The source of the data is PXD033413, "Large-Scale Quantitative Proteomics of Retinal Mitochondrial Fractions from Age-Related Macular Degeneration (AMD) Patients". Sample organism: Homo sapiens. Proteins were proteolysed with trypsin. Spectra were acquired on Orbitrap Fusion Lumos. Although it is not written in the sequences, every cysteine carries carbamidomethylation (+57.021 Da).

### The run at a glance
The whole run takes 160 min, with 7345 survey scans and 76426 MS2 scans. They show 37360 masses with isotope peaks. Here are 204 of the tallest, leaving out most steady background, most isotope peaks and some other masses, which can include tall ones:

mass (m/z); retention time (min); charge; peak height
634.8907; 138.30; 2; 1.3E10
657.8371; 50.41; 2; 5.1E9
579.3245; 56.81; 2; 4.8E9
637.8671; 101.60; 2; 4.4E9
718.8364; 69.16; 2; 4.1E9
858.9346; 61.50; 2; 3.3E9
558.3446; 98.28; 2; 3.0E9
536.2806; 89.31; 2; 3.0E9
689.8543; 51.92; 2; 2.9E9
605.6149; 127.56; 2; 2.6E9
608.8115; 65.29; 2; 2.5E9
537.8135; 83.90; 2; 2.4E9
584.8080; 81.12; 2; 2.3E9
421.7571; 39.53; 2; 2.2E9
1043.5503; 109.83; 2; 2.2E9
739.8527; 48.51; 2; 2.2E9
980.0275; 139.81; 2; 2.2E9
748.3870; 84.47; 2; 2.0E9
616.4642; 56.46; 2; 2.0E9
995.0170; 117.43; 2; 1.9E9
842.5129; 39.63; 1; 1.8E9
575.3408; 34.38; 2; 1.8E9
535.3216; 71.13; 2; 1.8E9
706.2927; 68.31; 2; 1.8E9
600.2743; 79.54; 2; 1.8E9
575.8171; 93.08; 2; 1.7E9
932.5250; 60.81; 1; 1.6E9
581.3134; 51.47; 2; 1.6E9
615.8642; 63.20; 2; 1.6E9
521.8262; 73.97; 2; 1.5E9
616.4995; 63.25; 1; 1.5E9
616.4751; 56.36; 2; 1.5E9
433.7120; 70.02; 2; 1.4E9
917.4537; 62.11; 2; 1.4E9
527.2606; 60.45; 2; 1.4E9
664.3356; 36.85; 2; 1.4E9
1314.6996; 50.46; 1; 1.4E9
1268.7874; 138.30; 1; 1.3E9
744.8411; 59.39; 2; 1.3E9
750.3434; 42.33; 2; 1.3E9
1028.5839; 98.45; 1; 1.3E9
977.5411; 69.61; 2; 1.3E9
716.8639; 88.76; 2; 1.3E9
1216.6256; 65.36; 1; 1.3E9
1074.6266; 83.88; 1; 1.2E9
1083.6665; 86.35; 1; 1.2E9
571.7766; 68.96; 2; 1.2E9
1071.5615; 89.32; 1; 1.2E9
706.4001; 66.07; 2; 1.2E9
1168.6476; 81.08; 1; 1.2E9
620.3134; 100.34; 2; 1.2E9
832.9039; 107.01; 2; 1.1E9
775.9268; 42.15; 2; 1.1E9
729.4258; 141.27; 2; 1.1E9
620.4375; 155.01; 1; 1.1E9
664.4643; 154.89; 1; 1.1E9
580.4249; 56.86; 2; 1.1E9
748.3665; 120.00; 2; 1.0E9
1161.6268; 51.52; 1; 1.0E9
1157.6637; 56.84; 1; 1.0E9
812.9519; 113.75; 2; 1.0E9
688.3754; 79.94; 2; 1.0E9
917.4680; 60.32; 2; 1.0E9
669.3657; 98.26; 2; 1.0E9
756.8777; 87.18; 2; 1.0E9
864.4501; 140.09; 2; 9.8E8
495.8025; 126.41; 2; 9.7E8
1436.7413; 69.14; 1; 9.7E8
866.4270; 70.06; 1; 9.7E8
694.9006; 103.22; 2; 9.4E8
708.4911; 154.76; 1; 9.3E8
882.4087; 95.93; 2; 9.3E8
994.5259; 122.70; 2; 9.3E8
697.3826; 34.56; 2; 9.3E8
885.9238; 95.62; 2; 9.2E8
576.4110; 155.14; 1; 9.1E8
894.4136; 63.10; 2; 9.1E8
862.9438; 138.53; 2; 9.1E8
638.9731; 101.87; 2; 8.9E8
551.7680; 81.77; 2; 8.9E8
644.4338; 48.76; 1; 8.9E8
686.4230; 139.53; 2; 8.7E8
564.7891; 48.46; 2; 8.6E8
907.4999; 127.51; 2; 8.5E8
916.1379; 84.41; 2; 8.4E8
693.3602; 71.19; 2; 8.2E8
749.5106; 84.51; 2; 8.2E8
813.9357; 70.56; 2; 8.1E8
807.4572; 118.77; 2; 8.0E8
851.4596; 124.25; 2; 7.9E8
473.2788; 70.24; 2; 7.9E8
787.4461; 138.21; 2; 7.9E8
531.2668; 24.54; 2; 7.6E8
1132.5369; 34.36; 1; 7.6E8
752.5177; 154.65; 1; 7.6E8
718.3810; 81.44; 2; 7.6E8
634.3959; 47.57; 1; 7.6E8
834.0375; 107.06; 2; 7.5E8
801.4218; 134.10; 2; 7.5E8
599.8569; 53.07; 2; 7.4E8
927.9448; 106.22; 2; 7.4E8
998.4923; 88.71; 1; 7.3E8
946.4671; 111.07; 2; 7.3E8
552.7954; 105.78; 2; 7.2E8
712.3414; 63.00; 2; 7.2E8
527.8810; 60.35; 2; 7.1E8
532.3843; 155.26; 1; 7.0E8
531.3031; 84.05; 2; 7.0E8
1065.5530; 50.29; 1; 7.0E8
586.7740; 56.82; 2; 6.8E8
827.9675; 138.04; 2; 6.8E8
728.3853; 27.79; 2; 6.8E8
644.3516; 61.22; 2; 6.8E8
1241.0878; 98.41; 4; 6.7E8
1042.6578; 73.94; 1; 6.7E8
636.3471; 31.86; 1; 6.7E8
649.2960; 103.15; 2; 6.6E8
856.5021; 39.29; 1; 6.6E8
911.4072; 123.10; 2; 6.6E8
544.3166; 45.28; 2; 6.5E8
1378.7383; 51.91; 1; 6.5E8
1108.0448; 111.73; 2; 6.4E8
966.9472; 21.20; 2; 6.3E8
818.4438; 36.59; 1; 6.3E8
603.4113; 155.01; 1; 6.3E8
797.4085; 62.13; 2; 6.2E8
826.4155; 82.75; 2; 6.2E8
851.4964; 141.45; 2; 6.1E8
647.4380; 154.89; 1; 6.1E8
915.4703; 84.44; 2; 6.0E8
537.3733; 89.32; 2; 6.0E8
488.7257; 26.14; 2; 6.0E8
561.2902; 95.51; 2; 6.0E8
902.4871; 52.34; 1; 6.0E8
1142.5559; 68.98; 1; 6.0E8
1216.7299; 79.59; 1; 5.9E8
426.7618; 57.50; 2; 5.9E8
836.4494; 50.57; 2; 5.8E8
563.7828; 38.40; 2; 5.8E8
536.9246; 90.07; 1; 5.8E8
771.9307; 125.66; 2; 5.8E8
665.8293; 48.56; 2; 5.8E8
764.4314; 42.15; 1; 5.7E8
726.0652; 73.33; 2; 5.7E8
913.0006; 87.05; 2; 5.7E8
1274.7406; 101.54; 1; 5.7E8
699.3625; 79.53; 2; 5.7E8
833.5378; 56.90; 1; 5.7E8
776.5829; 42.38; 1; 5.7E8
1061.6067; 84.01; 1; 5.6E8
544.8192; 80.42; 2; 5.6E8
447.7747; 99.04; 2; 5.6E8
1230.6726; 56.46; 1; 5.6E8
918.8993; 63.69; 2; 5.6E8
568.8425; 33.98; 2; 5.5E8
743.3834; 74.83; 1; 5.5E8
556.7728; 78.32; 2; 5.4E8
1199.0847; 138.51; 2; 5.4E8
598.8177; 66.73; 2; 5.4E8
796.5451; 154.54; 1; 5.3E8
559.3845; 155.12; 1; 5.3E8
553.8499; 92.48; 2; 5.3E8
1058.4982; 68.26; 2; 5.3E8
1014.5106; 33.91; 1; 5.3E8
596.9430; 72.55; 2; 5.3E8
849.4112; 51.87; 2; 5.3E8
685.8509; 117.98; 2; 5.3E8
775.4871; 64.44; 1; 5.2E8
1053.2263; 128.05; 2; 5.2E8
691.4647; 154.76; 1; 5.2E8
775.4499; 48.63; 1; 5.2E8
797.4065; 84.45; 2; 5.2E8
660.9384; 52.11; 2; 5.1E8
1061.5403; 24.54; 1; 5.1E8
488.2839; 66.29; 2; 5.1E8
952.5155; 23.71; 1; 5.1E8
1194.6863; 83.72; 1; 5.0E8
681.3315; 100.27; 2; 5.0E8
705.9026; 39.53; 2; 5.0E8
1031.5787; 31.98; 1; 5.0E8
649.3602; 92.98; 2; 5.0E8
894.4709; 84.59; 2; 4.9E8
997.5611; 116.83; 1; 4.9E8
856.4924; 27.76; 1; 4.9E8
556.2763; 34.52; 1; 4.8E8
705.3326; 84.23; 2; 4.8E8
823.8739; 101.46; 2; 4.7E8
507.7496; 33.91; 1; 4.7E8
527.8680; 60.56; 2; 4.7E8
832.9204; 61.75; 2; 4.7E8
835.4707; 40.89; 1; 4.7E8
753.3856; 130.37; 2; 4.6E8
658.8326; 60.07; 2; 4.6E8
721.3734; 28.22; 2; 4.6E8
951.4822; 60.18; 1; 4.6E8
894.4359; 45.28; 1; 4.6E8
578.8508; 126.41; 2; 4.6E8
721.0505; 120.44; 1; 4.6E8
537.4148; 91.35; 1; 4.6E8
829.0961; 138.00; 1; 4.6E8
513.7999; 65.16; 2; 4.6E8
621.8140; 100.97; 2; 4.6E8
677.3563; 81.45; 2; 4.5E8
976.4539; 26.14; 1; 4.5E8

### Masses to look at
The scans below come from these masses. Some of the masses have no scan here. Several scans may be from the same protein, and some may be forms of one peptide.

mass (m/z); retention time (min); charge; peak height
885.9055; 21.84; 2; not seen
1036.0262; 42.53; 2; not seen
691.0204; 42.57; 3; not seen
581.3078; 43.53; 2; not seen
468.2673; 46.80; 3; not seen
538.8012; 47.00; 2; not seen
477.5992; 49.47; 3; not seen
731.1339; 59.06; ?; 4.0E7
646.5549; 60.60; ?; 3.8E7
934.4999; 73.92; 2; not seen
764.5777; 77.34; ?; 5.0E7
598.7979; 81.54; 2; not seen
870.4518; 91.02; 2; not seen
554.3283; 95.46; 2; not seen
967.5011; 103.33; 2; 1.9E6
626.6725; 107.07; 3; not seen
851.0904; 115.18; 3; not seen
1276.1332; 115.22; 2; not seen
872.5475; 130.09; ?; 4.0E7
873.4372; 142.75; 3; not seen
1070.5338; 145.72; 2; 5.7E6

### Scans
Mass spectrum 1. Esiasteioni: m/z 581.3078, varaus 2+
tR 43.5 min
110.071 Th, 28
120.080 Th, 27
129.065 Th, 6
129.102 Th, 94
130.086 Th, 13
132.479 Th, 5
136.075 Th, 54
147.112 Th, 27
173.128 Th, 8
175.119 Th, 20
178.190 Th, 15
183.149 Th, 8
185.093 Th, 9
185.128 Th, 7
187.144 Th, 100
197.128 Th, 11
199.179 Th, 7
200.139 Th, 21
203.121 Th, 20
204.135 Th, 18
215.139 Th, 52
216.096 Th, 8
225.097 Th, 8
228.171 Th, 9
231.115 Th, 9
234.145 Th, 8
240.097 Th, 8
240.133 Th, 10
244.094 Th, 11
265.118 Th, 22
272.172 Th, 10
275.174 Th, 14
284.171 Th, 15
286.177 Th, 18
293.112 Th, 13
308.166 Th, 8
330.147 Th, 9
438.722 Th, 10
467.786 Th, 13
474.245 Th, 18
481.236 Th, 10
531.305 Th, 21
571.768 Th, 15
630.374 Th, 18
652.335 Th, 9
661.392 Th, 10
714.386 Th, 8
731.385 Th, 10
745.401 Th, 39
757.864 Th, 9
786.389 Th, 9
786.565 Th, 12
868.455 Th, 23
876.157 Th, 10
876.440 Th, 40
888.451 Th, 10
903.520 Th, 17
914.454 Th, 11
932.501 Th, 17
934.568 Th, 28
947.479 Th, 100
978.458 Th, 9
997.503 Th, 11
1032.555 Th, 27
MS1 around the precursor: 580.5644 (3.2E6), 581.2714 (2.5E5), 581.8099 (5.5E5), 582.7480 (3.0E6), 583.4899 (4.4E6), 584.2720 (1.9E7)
Best match: TLAMDVMKPR
ID confidence: 0.99
Close rivals: none close
From: H(+)/Cl(-) exchange transporter 5 (CLCN5, P51795)
Assignments: {"y1 +R": 175.119, "y2 +P": 272.172, "y4 +MK": 531.305, "y5 +V": 630.374, "y6 +D": 745.401, "y7 +M": 876.440, "y7++": 438.722, "y8 +A": 947.479, "y8++": 474.245, "b2 +TL": 215.139, "b3 +A": 286.177, "b2-H2O": 197.128, "a2": 187.144}

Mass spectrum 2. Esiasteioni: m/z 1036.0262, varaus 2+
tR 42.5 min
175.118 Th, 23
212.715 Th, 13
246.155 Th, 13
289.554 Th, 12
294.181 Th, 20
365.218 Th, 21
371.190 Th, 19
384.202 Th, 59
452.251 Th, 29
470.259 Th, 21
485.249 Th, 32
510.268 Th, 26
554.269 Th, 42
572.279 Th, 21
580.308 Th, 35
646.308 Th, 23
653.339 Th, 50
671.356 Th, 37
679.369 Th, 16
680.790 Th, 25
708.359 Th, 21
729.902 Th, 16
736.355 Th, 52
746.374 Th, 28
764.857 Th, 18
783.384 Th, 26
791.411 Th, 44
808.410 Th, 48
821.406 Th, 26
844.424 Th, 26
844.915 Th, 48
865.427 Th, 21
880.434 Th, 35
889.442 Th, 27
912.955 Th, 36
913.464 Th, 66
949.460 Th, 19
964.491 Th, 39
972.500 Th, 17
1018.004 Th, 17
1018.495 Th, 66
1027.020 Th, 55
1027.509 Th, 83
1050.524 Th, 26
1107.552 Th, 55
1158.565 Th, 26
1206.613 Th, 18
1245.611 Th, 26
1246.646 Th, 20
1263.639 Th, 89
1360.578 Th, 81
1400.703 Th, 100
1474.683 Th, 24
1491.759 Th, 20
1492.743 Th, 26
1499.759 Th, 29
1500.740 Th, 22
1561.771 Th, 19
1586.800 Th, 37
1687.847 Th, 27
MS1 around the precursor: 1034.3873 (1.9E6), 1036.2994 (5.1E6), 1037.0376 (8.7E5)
Best match: FVHTSVHGVGHSFVQSAFK
ID confidence: 0.99
Close rivals: none close
From: Phosphopentomutase (PGM2, Q96G03)
Assignments: {"y2 +FK": 294.181, "y3 +A": 365.218, "y4 +S": 452.251, "y5 +Q": 580.308, "y6 +V": 679.369, "y8 +SF": 913.464, "y9 +H": 1050.524, "y10 +G": 1107.552, "y11 +V": 1206.613, "y12 +G": 1263.639, "y13 +H": 1400.703, "y14 +V": 1499.759, "y15 +S": 1586.800, "y16 +T": 1687.847, "y16++": 844.424, "y17++ +H": 912.955, "b3 +FVH": 384.202, "b4 +T": 485.249, "b5 +S": 572.279, "b6 +V": 671.356, "b7 +H": 808.410, "b8 +G": 865.427, "b9 +V": 964.491, "b11 +GH": 1158.565, "b12 +S": 1245.611, "b14 +FV": 1491.759, "b14++": 746.374, "b17++ +QSA": 889.442, "b5-H2O": 554.269, "b6-H2O": 653.339, "b16-H2O++": 844.915, "b17-H2O++": 880.434, "prec-H2O++": 1027.020, "prec-NH3++": 1027.509}

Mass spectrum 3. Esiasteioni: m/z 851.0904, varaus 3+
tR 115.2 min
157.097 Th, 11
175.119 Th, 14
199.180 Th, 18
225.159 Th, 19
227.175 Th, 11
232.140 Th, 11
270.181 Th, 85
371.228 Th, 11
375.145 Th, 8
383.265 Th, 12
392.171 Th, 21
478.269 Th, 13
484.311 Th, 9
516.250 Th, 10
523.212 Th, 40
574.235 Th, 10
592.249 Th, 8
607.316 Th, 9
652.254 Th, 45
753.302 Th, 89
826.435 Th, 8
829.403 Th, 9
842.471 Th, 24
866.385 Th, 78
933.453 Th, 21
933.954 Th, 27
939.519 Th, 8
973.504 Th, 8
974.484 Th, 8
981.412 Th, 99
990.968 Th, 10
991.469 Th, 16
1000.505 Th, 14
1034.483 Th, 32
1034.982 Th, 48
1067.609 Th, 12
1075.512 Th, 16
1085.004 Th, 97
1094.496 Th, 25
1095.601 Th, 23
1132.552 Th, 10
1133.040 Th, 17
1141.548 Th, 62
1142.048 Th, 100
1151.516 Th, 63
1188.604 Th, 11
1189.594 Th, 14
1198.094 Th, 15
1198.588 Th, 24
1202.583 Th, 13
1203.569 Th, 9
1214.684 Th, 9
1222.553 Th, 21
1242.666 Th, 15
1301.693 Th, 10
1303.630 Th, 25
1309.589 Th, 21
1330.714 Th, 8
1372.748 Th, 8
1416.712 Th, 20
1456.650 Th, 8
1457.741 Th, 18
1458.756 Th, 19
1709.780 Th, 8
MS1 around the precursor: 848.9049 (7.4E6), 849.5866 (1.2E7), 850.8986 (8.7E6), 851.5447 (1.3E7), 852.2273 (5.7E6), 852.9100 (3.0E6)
Best match: GVILTSDRPGVFSAGLDLTEMCGR
ID confidence: 0.99
Close rivals: none close
From: Enoyl-CoA delta isomerase 1, mitochondrial (ECI1, P42126)
Assignments: {"y1 +R": 175.119, "y2 +G": 232.140, "y3 +C": 392.171, "y4 +M": 523.212, "y5 +E": 652.254, "y6 +T": 753.302, "y7 +L": 866.385, "y8 +D": 981.412, "y9 +L": 1094.496, "y10 +G": 1151.516, "y11 +A": 1222.553, "y12 +S": 1309.589, "y13 +F": 1456.650, "y17++": 933.453, "y18++ +D": 990.968, "y19++ +S": 1034.483, "y20++ +T": 1085.004, "y21++ +L": 1141.548, "y22++ +I": 1198.094, "b2 +GV": 157.097, "b3 +I": 270.181, "b4 +L": 383.265, "b5 +T": 484.311, "b8 +SDR": 842.471, "b9 +P": 939.519, "y3-NH3": 375.145, "y21-H2O++": 1132.552, "y21-NH3++": 1133.040, "IL-CO internal": 199.180, "IL internal": 227.175, "y17++ M+1": 933.954, "y18++ M+1": 991.469, "y19++ M+1": 1034.982, "y21++ M+1": 1142.048, "y22++ M+1": 1198.588}

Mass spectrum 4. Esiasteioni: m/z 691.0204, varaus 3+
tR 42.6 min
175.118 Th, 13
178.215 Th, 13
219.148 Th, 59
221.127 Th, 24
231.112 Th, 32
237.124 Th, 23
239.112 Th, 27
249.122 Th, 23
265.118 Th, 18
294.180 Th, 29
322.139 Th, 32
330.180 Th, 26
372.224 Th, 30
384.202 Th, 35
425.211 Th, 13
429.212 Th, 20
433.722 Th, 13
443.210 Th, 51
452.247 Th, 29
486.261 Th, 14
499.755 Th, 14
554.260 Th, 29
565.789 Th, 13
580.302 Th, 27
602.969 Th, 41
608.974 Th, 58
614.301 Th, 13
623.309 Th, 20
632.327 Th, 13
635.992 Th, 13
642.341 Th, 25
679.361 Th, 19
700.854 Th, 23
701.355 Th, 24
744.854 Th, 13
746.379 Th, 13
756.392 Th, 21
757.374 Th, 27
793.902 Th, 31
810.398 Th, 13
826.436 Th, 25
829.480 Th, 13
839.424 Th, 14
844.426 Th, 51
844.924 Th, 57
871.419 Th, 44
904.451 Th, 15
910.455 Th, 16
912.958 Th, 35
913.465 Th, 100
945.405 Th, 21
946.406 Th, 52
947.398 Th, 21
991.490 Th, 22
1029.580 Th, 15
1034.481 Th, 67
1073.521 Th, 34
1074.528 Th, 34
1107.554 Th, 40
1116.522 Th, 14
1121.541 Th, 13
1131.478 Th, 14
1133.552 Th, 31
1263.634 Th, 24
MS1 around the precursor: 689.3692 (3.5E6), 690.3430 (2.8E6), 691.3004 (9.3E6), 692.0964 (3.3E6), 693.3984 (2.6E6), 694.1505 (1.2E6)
The same neutral mass as scan 2, in a different charge state and at about the same time. The peaks in common include scan 2's y2, y4, y5, y8, y10, y12, y16++ and y17++.
Best match: FVHTSVHGVGHSFVQSAFK
ID confidence: 0.99
Close rivals: none close
From: Phosphopentomutase (PGM2, Q96G03)
Assignments: {"y2 +FK": 294.180, "y4 +SA": 452.247, "y5 +Q": 580.302, "y7 +FV": 826.436, "y8 +S": 913.465, "y10 +GH": 1107.554, "y12 +GV": 1263.634, "y12++": 632.327, "y13++ +H": 700.854, "y15++ +SV": 793.902, "y16++ +T": 844.426, "y17++ +H": 912.958, "y17+++": 608.974, "b3 +FVH": 384.202, "b12++": 623.309, "b14++ +FV": 746.379, "b15++ +Q": 810.398, "y17-NH3++": 904.451, "b5-H2O": 554.260, "b12-H2O++": 614.301, "b16-H2O++": 844.924, "a2": 219.148, "VHTS internal": 425.211, "y13++ M+1": 701.355}

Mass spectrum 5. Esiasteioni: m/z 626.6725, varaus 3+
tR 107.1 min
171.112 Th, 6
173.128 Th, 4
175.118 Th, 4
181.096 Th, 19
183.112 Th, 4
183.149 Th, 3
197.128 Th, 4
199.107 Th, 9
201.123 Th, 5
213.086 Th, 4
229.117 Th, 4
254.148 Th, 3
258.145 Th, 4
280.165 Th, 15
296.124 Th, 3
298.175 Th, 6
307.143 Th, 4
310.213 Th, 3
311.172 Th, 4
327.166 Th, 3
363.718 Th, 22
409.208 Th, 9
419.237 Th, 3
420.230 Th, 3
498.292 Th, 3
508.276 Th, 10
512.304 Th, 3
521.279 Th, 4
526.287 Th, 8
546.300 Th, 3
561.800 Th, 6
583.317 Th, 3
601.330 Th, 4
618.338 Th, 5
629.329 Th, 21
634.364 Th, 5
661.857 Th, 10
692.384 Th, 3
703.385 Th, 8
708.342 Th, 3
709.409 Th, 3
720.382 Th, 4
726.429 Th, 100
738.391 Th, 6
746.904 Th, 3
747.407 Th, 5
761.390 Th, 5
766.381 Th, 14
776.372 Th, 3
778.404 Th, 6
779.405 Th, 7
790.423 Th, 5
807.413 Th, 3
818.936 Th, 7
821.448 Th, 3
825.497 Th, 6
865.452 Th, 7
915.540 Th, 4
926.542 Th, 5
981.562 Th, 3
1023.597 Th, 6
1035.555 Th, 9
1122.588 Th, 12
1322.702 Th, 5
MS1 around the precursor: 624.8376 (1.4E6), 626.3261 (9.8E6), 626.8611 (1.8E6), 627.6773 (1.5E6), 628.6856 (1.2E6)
Best match: AGLGSGLSLSGLVHPELS[+27.9949]R
ID confidence: 0.85
Close rivals: none close
From: Very long-chain specific acyl-CoA dehydrogenase, mitochondrial (ACADVL, P49748)
Assignments: {"y1 +R": 175.118, "y5": 629.329, "y6 +H": 766.381, "y7 +V": 865.452, "y9 +GL": 1035.555, "y10 +S": 1122.588, "y10++": 561.800, "y11++ +L": 618.338, "y12 +S": 1322.702, "y12++": 661.857, "y14++ +GL": 746.904, "y15++ +S": 790.423, "y16++ +G": 818.936, "b16++": 738.391, "LGS internal": 258.145, "y14++ M+1": 747.407}

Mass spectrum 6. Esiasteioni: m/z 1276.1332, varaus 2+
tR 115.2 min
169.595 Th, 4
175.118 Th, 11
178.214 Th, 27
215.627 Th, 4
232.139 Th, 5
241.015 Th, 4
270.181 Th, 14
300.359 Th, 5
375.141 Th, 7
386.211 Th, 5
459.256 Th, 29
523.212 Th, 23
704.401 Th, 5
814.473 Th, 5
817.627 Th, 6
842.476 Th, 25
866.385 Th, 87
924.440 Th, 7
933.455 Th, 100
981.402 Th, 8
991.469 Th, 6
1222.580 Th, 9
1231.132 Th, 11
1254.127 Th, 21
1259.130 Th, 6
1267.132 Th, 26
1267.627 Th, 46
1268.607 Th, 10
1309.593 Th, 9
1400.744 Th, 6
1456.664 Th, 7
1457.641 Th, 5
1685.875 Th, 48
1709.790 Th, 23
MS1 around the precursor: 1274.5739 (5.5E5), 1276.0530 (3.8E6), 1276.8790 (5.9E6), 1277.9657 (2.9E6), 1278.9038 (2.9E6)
The same neutral mass as scan 3, at another charge and at about the same time. Shared peaks include that scan's y1, y2, y4, y7, y8, y12, y13 and y17++.
Best match: GVILTSDRPGVFSAGLDLTEMCGR
ID confidence: 0.90
Close rivals: none close
From: Enoyl-CoA delta isomerase 1, mitochondrial (ECI1, P42126)
Assignments: {"y1 +R": 175.118, "y2 +G": 232.139, "y4 +MC": 523.212, "y7 +LTE": 866.385, "y8 +D": 981.402, "y12": 1309.593, "y13 +F": 1456.664, "y16 +PGV": 1709.790, "y17++ +R": 933.455, "b3 +GVI": 270.181, "b8": 842.476, "b14": 1400.744, "b17 +GLD": 1685.875, "y3-NH3": 375.141, "y17-H2O++": 924.440, "a8": 814.473, "prec-H2O++": 1267.132, "prec-NH3++": 1267.627}

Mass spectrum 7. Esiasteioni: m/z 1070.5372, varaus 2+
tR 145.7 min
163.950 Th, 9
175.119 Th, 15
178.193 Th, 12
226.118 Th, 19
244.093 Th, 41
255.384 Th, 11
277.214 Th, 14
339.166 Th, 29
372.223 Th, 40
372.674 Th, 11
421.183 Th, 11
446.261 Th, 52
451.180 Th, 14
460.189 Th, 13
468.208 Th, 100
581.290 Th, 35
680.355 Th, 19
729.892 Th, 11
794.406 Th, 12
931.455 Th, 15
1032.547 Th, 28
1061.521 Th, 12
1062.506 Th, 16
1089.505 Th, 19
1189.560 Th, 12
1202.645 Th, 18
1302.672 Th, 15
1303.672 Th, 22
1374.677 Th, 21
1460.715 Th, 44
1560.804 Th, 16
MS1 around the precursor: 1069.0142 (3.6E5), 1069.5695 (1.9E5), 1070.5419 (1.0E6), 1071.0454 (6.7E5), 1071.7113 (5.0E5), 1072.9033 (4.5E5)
Best match: [-18.0106]-ELNELVSAIEEHFFQPQK
ID confidence: 0.40
Close rivals: none close
From: Phosphopentomutase (PGM2, Q96G03), if the peptide is right
Assignments: {"y3 +PQK": 372.223, "y9": 1189.560, "y12 +SAI": 1460.715, "b3 +[-18.0106]-ELN": 339.166, "b4 +E": 468.208, "b5 +L": 581.290, "b6 +V": 680.355, "b4-NH3": 451.180, "prec-H2O++": 1061.521, "QP internal": 226.118, "NE internal": 244.093}

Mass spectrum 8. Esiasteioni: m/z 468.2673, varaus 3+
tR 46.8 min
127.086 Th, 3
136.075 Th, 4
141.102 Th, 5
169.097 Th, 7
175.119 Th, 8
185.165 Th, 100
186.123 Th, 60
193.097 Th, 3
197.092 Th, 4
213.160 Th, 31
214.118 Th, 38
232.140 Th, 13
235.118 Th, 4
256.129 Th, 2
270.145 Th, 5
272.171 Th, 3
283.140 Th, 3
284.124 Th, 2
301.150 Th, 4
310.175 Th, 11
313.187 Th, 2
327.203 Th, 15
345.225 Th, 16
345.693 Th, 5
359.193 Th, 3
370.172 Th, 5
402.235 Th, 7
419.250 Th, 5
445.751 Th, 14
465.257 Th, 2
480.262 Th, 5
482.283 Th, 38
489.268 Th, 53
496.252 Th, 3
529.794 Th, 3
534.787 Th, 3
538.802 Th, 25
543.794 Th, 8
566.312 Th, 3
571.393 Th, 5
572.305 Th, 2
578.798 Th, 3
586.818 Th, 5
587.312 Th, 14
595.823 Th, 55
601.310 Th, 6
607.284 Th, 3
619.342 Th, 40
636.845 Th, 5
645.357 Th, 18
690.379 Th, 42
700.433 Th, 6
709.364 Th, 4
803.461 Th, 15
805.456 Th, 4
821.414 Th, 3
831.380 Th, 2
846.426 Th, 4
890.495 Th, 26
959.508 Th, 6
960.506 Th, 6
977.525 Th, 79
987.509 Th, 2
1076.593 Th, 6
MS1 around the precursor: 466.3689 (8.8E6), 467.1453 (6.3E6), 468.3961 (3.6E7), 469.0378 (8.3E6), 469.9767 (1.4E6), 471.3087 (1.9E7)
Best match: IVNVSSLAHHLGR
ID confidence: 0.99
Close rivals: none close
From: Retinol dehydrogenase 11 (RDH11, Q8TC12)
Assignments: {"y1 +R": 175.119, "y2 +G": 232.140, "y3 +L": 345.225, "y4 +H": 482.283, "y5 +H": 619.342, "y5++": 310.175, "y6 +A": 690.379, "y6++": 345.693, "y7 +L": 803.461, "y7++": 402.235, "y8 +S": 890.495, "y8++": 445.751, "y9 +S": 977.525, "y9++": 489.268, "y10 +V": 1076.593, "y10++": 538.802, "y11++ +N": 595.823, "y12++ +V": 645.357, "b2 +IV": 213.160, "b3 +N": 327.203, "b10++": 529.794, "y4-NH3": 465.257, "y9-H2O": 959.508, "y9-NH3": 960.506, "y9-H2O++": 480.262, "y11-H2O++": 586.818, "y11-NH3++": 587.312, "y12-NH3++": 636.845, "a2": 185.165, "VN-CO internal": 186.123, "VN internal": 214.118, "NVS-H2O internal": 283.140, "NVS internal": 301.150, "VNV internal": 313.187, "SSLA internal": 359.193}

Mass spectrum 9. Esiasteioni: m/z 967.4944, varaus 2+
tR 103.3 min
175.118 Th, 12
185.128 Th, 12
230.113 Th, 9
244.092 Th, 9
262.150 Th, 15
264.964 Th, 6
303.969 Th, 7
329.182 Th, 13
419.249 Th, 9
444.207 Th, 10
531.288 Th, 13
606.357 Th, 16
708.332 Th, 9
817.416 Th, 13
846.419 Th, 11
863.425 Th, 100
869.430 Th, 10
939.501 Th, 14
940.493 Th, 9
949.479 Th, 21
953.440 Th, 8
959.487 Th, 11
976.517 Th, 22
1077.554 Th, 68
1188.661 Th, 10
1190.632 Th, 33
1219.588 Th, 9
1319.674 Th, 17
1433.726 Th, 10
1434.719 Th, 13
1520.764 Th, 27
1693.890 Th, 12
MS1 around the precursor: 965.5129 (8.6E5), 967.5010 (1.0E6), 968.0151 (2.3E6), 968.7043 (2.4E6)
Best match: LATQSNEITIPVT[+27.9949]FESR
ID confidence: 0.75
Close rivals: LATQSNEITIPVTFES[+27.9949]R (0.10)
From: Heat shock protein beta-1 (HSPB1, P04792)
Assignments, taking the likeliest candidate: {"y1 +R": 175.118, "y2 +S": 262.150, "y7": 863.425, "y8 +I": 976.517, "y9 +T": 1077.554, "y10 +I": 1190.632, "y11 +E": 1319.674, "y12 +N": 1433.726, "y13 +S": 1520.764, "b2 +LA": 185.128, "y8-NH3": 959.487, "TQ internal": 230.113, "NE internal": 244.092, "SNEI internal": 444.207, "y12 M+1": 1434.719}

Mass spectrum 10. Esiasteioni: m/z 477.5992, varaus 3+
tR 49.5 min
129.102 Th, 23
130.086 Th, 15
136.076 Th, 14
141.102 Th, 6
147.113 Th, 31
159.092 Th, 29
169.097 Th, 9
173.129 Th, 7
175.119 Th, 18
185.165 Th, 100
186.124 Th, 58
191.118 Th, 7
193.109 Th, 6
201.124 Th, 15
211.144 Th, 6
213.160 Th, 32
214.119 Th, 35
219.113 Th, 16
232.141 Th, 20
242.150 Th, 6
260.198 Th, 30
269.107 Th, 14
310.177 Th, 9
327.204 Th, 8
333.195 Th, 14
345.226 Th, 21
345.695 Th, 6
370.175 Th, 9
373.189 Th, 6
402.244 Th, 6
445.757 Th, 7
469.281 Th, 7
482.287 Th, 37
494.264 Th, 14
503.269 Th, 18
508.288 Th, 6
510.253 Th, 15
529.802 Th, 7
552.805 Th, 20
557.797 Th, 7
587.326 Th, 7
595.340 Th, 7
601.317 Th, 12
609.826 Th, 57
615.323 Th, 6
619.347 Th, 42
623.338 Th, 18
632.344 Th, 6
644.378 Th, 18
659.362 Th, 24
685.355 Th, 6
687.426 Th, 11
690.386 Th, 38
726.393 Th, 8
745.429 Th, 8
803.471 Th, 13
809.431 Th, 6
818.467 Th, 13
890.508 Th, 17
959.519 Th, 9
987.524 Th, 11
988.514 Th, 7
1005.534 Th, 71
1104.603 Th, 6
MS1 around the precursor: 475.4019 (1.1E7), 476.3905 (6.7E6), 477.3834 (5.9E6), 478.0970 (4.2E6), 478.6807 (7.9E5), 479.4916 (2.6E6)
Compared with scan 8, this peptide measures about 28.00 Da heavier. Shared peaks include that scan's y5, y5++, y6, y6++, y7, y7++, y8 and y8++. Moved by the same mass, divided by the ion's charge: that scan's y9 to 1005.534, y9++ to 503.269, y10 to 1104.603, y10++ to 552.805, y11++ to 609.826.
Best match: IVNVS[+27.9949]SLAHHLGR
ID confidence: 0.90
Close rivals: none close
From: Retinol dehydrogenase 11 (RDH11, Q8TC12)
Assignments: {"y1 +R": 175.119, "y2 +G": 232.141, "y3 +L": 345.226, "y4 +H": 482.287, "y5 +H": 619.347, "y5++": 310.177, "y6 +A": 690.386, "y6++": 345.695, "y7 +L": 803.471, "y7++": 402.244, "y8 +S": 890.508, "y8++": 445.757, "y9 +S[+27.9949]": 1005.534, "y9++": 503.269, "y10 +V": 1104.603, "y10++": 552.805, "y11++ +N": 609.826, "y12++ +V": 659.362, "b2 +IV": 213.160, "b3 +N": 327.204, "y9-H2O": 987.524, "y9-NH3": 988.514, "y9-H2O++": 494.264, "y11-NH3++": 601.317, "a2": 185.165, "SL-CO internal": 173.129, "VN-CO internal": 186.124, "SL internal": 201.124, "VN internal": 214.119}

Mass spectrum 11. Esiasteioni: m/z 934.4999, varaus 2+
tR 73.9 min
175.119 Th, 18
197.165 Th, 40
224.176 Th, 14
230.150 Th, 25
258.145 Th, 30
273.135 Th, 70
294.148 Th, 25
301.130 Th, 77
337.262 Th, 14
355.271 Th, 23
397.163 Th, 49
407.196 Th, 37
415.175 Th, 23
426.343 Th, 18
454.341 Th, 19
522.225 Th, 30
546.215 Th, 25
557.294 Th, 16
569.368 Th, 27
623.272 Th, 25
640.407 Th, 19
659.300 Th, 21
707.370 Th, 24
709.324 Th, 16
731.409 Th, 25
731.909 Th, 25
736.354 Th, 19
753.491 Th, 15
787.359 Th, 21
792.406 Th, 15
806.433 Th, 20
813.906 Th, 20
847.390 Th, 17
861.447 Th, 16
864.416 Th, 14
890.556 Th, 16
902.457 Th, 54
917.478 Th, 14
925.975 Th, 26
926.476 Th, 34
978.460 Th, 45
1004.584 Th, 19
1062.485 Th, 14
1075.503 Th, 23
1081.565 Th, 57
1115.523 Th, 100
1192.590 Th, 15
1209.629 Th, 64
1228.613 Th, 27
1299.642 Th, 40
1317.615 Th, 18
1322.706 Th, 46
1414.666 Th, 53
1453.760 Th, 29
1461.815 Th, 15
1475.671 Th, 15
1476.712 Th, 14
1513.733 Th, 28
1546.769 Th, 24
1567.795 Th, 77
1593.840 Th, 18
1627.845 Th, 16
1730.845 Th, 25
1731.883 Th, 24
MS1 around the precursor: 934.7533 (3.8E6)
Best match: KLLVDAIHNQLTDMEK
ID confidence: 0.99
Close rivals: none close
From: Ufm1-specific protease 2 (UFSP2, Q9NUQ7)
Assignments: {"y3 +MEK": 407.196, "y4 +D": 522.225, "y5 +T": 623.272, "y6 +L": 736.354, "y7 +Q": 864.416, "y8 +N": 978.460, "y9 +H": 1115.523, "y10 +I": 1228.613, "y11 +A": 1299.642, "y12 +D": 1414.666, "y13 +V": 1513.733, "y14++ +L": 813.906, "b3 +KLL": 355.271, "b4 +V": 454.341, "b5 +D": 569.368, "b6 +A": 640.407, "b7 +I": 753.491, "b8 +H": 890.556, "b9 +N": 1004.584, "b13": 1461.815, "b13++": 731.409, "b15++ +ME": 861.447, "y2-H2O": 258.145, "y7-NH3": 847.390, "b2-H2O": 224.176, "b3-H2O": 337.262, "a4": 426.343, "b13++ M+1": 731.909}
Likely interfering peptide: HYNMLQFQVSSSSLAR [z=2] - y1 175.119, b2 301.130, b3 415.175, b4 546.215, b5 659.300, y7 707.370, b6 787.359, b8 1062.485, y10 1081.565, y11 1209.629, y12 1322.706, y13 1453.760, y14 1567.795

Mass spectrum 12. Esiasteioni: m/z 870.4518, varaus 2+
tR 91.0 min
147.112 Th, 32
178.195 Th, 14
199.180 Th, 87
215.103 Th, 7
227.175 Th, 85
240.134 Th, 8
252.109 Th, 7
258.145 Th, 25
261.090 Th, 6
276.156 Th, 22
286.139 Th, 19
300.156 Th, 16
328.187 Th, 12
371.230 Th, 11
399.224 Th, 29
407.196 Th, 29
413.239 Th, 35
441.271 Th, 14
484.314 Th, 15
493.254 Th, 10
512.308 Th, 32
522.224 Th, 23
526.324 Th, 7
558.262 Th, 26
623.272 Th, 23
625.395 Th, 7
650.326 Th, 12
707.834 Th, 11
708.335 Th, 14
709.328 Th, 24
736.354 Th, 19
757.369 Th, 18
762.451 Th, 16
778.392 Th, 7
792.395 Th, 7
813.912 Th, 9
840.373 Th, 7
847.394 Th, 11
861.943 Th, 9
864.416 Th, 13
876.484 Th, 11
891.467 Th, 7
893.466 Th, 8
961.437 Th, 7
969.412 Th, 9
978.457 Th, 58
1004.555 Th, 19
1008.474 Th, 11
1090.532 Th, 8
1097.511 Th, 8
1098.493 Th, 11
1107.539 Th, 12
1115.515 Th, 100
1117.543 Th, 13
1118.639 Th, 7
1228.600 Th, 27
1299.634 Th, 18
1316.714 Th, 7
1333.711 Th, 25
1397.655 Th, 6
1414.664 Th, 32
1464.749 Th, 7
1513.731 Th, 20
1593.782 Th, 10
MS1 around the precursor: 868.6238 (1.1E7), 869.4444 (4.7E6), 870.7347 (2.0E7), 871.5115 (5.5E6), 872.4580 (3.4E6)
Relative to scan 11, this peptide measures about 128.10 Da lighter. Recurring here: scan 11's y7, y8, y9, y10, y11, y12, y13 and y14++. Shifted by that mass: scan 11's b3 to 227.175 (b2 here), b5 to 441.271 (b4 here), b6 to 512.308 (b5 here), b7 to 625.395 (b6 here), b8 to 762.451 (b7 here).
Best match: LLVDAIHNQLTDMEK
ID confidence: 0.99
Close rivals: none close
From: Ufm1-specific protease 2 (UFSP2, Q9NUQ7)
Assignments: {"y1 +K": 147.112, "y2 +E": 276.156, "y3 +M": 407.196, "y4 +D": 522.224, "y5 +T": 623.272, "y6 +L": 736.354, "y7 +Q": 864.416, "y8 +N": 978.457, "y9 +H": 1115.515, "y9++": 558.262, "y10 +I": 1228.600, "y11 +A": 1299.634, "y11++": 650.326, "y12 +D": 1414.664, "y12++": 707.834, "y13 +V": 1513.731, "y13++": 757.369, "y14++ +L": 813.912, "b2 +LL": 227.175, "b4 +VD": 441.271, "b5 +A": 512.308, "b6 +I": 625.395, "b7 +H": 762.451, "b9 +NQ": 1004.555, "b12 +LTD": 1333.711, "b13 +M": 1464.749, "b14 +E": 1593.782, "y2-H2O": 258.145, "y7-NH3": 847.394, "y8-NH3": 961.437, "y9-H2O": 1097.511, "y9-NH3": 1098.493, "a2": 199.180, "a5": 484.314, "prec-NH3++": 861.943, "VD internal": 215.103, "HN internal": 252.109, "ME internal": 261.090, "VDA internal": 286.139, "DAI internal": 300.156, "LVD internal": 328.187, "LVDA internal": 399.224, "IHNQ internal": 493.254, "y12++ M+1": 708.335}

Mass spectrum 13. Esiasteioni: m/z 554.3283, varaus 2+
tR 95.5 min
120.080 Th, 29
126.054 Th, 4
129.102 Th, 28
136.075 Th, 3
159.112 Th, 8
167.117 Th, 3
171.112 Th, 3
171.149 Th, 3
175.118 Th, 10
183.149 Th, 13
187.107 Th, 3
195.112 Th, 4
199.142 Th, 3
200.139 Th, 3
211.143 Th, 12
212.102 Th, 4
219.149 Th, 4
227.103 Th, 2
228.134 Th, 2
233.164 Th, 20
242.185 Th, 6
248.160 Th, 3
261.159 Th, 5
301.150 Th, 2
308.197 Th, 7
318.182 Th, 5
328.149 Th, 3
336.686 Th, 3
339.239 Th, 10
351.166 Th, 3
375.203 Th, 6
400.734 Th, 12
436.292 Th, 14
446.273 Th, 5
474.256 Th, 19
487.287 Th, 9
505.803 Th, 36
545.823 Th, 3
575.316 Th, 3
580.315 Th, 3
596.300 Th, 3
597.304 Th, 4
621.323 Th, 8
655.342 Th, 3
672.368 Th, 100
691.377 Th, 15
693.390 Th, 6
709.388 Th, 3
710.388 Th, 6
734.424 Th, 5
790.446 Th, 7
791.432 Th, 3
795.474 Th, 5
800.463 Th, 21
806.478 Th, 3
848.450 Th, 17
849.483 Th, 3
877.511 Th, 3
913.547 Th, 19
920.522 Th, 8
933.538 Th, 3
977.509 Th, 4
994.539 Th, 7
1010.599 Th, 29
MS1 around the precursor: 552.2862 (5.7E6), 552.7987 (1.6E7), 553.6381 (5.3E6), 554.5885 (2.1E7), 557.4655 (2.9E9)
Best match: KIPPPIGTER
ID confidence: 0.98
Close rivals: none close
From: Ankyrin repeat and KH domain-containing protein 1 (ANKHD1, Q8IWZ3)
Assignments: {"y1 +R": 175.118, "y5": 575.316, "y6 +P": 672.368, "y6++": 336.686, "b2 +KI": 242.185, "b3 +P": 339.239, "b4 +P": 436.292, "b9": 933.538, "y6-NH3": 655.342, "y8-H2O": 848.450, "prec-NH3++": 545.823, "IPP internal": 308.197}
Likely interfering peptide: IGFVGFPSVGK [z=2] - b2 171.112, b3 318.182, y5 487.287, y7 691.377, y8 790.446, y10 994.539

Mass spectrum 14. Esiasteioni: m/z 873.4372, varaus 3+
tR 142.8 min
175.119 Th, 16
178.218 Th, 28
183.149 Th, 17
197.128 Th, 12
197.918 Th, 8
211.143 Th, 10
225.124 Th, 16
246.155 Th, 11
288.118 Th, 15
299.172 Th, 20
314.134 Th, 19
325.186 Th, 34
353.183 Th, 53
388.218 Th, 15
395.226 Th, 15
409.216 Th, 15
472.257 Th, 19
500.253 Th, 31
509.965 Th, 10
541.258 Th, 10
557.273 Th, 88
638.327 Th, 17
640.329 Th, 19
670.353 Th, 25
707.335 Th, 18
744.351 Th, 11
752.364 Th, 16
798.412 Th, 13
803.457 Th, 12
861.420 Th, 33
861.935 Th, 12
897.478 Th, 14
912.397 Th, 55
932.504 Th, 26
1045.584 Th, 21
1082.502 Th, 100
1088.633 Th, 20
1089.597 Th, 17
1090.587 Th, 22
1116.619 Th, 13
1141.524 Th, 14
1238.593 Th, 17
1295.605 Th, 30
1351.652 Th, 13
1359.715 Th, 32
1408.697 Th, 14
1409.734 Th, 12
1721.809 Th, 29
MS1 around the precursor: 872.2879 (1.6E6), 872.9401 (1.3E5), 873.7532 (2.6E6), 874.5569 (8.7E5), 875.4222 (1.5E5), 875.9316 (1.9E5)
Best match: [-18.0106]-ELGAFGLQVPSELGGVGLCNTQYAR
ID confidence: 0.75
Close rivals: none close
From: Very long-chain specific acyl-CoA dehydrogenase, mitochondrial (ACADVL, P49748), if the peptide is right
Assignments: {"y1 +R": 175.119, "y2 +A": 246.155, "y3 +Y": 409.216, "y5 +TQ": 638.327, "y6 +N": 752.364, "y7 +C": 912.397, "y9 +GL": 1082.502, "y11 +GV": 1238.593, "y12 +G": 1295.605, "y13 +L": 1408.697, "y16 +PSE": 1721.809, "y16++": 861.420, "b2 +[-18.0106]-EL": 225.124, "b4 +GA": 353.183, "b5 +F": 500.253, "b6 +G": 557.273, "b7 +L": 670.353, "b8 +Q": 798.412, "b9 +V": 897.478, "a2": 197.128, "a4": 325.186, "a5": 472.257, "GLQ internal": 299.172, "PSE internal": 314.134, "PSELGG internal": 541.258}

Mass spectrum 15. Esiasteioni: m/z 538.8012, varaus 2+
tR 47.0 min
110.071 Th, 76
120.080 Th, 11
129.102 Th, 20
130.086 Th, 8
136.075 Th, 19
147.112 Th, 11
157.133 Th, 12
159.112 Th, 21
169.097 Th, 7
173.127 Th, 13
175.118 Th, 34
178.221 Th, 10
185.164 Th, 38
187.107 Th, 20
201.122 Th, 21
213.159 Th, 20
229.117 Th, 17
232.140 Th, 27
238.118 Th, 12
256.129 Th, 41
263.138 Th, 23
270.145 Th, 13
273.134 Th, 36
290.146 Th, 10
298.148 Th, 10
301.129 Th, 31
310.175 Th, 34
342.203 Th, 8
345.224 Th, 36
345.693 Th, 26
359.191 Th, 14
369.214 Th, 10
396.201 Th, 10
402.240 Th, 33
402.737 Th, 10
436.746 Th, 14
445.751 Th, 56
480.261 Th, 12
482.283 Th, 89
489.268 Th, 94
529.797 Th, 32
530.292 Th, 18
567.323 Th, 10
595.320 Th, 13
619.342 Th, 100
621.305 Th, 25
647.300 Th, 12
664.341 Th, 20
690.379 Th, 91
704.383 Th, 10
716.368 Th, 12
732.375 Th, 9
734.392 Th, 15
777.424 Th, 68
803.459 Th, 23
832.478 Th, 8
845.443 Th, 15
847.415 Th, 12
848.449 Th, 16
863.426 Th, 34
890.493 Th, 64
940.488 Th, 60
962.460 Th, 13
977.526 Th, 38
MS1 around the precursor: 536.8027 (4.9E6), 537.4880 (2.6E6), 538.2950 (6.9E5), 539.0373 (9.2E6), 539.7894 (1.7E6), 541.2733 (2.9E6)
Relative to scan 8, the neutral mass is about 326.19 Da lighter. Recurring here: scan 8's y5++, y6, y6++, y7, y8, y8++, y9 and y9++.
Best match: VSSLAHHLGR
ID confidence: 0.99
Close rivals: none close
From: Retinol dehydrogenase 11 (RDH11, Q8TC12)
Assignments: {"y1 +R": 175.118, "y2 +G": 232.140, "y3 +L": 345.224, "y4 +H": 482.283, "y5 +H": 619.342, "y5++": 310.175, "y6 +A": 690.379, "y6++": 345.693, "y7 +L": 803.459, "y8 +S": 890.493, "y8++": 445.751, "y9 +S": 977.526, "y9++": 489.268, "b2 +VS": 187.107, "b6": 595.320, "b7 +H": 732.375, "y8-H2O++": 436.746, "y9-H2O++": 480.261, "b2-H2O": 169.097, "b3-H2O": 256.129, "b4-H2O": 369.214, "a2": 159.112, "a6": 567.323, "a7": 704.383, "prec-H2O++": 529.797, "prec-NH3++": 530.292, "SL-CO internal": 173.127, "SL internal": 201.122, "SSLA internal": 359.191, "immonium H": 110.071}

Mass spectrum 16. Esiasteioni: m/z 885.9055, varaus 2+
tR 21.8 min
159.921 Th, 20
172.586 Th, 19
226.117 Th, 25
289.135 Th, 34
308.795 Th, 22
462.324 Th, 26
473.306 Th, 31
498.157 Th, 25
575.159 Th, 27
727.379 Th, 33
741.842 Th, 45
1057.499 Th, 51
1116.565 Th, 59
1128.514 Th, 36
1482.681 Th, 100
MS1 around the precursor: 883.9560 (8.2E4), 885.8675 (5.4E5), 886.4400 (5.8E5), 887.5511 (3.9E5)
Best match: KCPQEAGASDQPEPTR
ID confidence: 0.90
Close rivals: none close
From: A-kinase anchor protein 5 (AKAP5, P24588)
Assignments: {"y6": 727.379, "y10": 1057.499, "y11 +A": 1128.514, "y14 +PQE": 1482.681, "y14++": 741.842, "b2 +KC": 289.135}

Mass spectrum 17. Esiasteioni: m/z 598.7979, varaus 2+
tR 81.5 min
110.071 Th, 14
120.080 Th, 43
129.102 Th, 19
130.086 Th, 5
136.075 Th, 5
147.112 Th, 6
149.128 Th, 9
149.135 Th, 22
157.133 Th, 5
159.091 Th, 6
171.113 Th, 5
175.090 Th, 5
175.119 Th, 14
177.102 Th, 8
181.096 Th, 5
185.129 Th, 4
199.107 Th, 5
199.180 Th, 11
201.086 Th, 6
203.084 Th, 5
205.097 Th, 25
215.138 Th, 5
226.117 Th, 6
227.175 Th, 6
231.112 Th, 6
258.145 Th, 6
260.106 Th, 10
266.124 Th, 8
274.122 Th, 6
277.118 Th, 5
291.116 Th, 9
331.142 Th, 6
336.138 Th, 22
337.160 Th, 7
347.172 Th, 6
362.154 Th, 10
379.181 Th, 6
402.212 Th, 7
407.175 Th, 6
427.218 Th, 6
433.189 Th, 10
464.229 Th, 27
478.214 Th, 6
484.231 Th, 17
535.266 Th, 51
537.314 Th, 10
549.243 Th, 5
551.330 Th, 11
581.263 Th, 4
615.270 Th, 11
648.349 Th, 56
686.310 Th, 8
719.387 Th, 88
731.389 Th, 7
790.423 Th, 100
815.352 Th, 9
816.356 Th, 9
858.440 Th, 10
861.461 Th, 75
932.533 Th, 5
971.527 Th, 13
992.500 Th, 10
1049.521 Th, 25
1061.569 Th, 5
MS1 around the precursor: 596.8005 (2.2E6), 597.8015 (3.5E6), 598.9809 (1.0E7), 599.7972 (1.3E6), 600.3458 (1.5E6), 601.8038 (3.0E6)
Best match: FGMAAALAGTMR
ID confidence: 0.99
Close rivals: none close
From: Very long-chain specific acyl-CoA dehydrogenase, mitochondrial (ACADVL, P49748)
Assignments: {"y1 +R": 175.119, "y4 +GTM": 464.229, "y5 +A": 535.266, "y6 +L": 648.349, "y7 +A": 719.387, "y8 +A": 790.423, "y9 +A": 861.461, "y10 +M": 992.500, "y11 +G": 1049.521, "b2 +FG": 205.097, "b3 +M": 336.138, "b4 +A": 407.175, "b5 +A": 478.214, "b6 +A": 549.243, "a2": 177.102, "a4": 379.181, "AL-CO internal": 157.133, "MA-CO internal": 175.090, "AL internal": 185.129, "MA internal": 203.084, "GMA internal": 260.106, "MAA internal": 274.122, "GMAA internal": 331.142, "immonium F": 120.080}
Likely interfering peptide: HQAFMAELASNKEWLDKIEK [z=4] - y1 147.112, b2 266.124, b3 337.160, b4 484.231, b5 615.270, b6 686.310, b7 815.352

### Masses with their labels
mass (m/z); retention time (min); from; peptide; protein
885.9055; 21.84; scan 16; KCPQEAGASDQPEPTR; AKAP5
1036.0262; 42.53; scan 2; FVHTSVHGVGHSFVQSAFK; PGM2
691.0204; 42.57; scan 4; FVHTSVHGVGHSFVQSAFK; PGM2
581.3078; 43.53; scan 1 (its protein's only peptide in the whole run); TLAMDVMKPR; CLCN5 (rests on one peptide)
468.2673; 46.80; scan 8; IVNVSSLAHHLGR; RDH11
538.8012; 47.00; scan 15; VSSLAHHLGR; RDH11
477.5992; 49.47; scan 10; IVNVS[+27.9949]SLAHHLGR; RDH11
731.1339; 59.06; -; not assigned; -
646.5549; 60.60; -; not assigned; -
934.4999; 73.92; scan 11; KLLVDAIHNQLTDMEK; UFSP2
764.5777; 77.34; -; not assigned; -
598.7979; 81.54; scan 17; FGMAAALAGTMR; ACADVL
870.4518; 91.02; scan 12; LLVDAIHNQLTDMEK; UFSP2
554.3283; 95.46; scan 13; KIPPPIGTER; ANKHD1
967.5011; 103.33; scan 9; LATQSNEITIPVT[+27.9949]FESR (site uncertain); HSPB1
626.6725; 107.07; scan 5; AGLGSGLSLSGLVHPELS[+27.9949]R; ACADVL
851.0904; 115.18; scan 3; GVILTSDRPGVFSAGLDLTEMCGR; ECI1
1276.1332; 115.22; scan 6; GVILTSDRPGVFSAGLDLTEMCGR; ECI1
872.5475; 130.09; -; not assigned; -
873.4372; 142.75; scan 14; [-18.0106]-ELGAFGLQVPSELGGVGLCNTQYAR (uncertain); ACADVL, if the peptide is right
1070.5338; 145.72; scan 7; [-18.0106]-ELNELVSAIEEHFFQPQK (only a guess); PGM2, if the peptide is right

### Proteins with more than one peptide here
- Scans 5 and 17: 2 peptides of Very long-chain specific acyl-CoA dehydrogenase, mitochondrial (ACADVL, P49748). These scans cover residues 342-353 and 513-531 of its 655 residues. Scan 14 may belong here too.
- Scans 8, 10 and 15: 2 peptides of Retinol dehydrogenase 11 (RDH11, Q8TC12). These scans cover residues 172-184 of its 318 residues.
- Scans 11 and 12: 2 peptides of Ufm1-specific protease 2 (UFSP2, Q9NUQ7). These scans cover residues 167-182 of its 469 residues.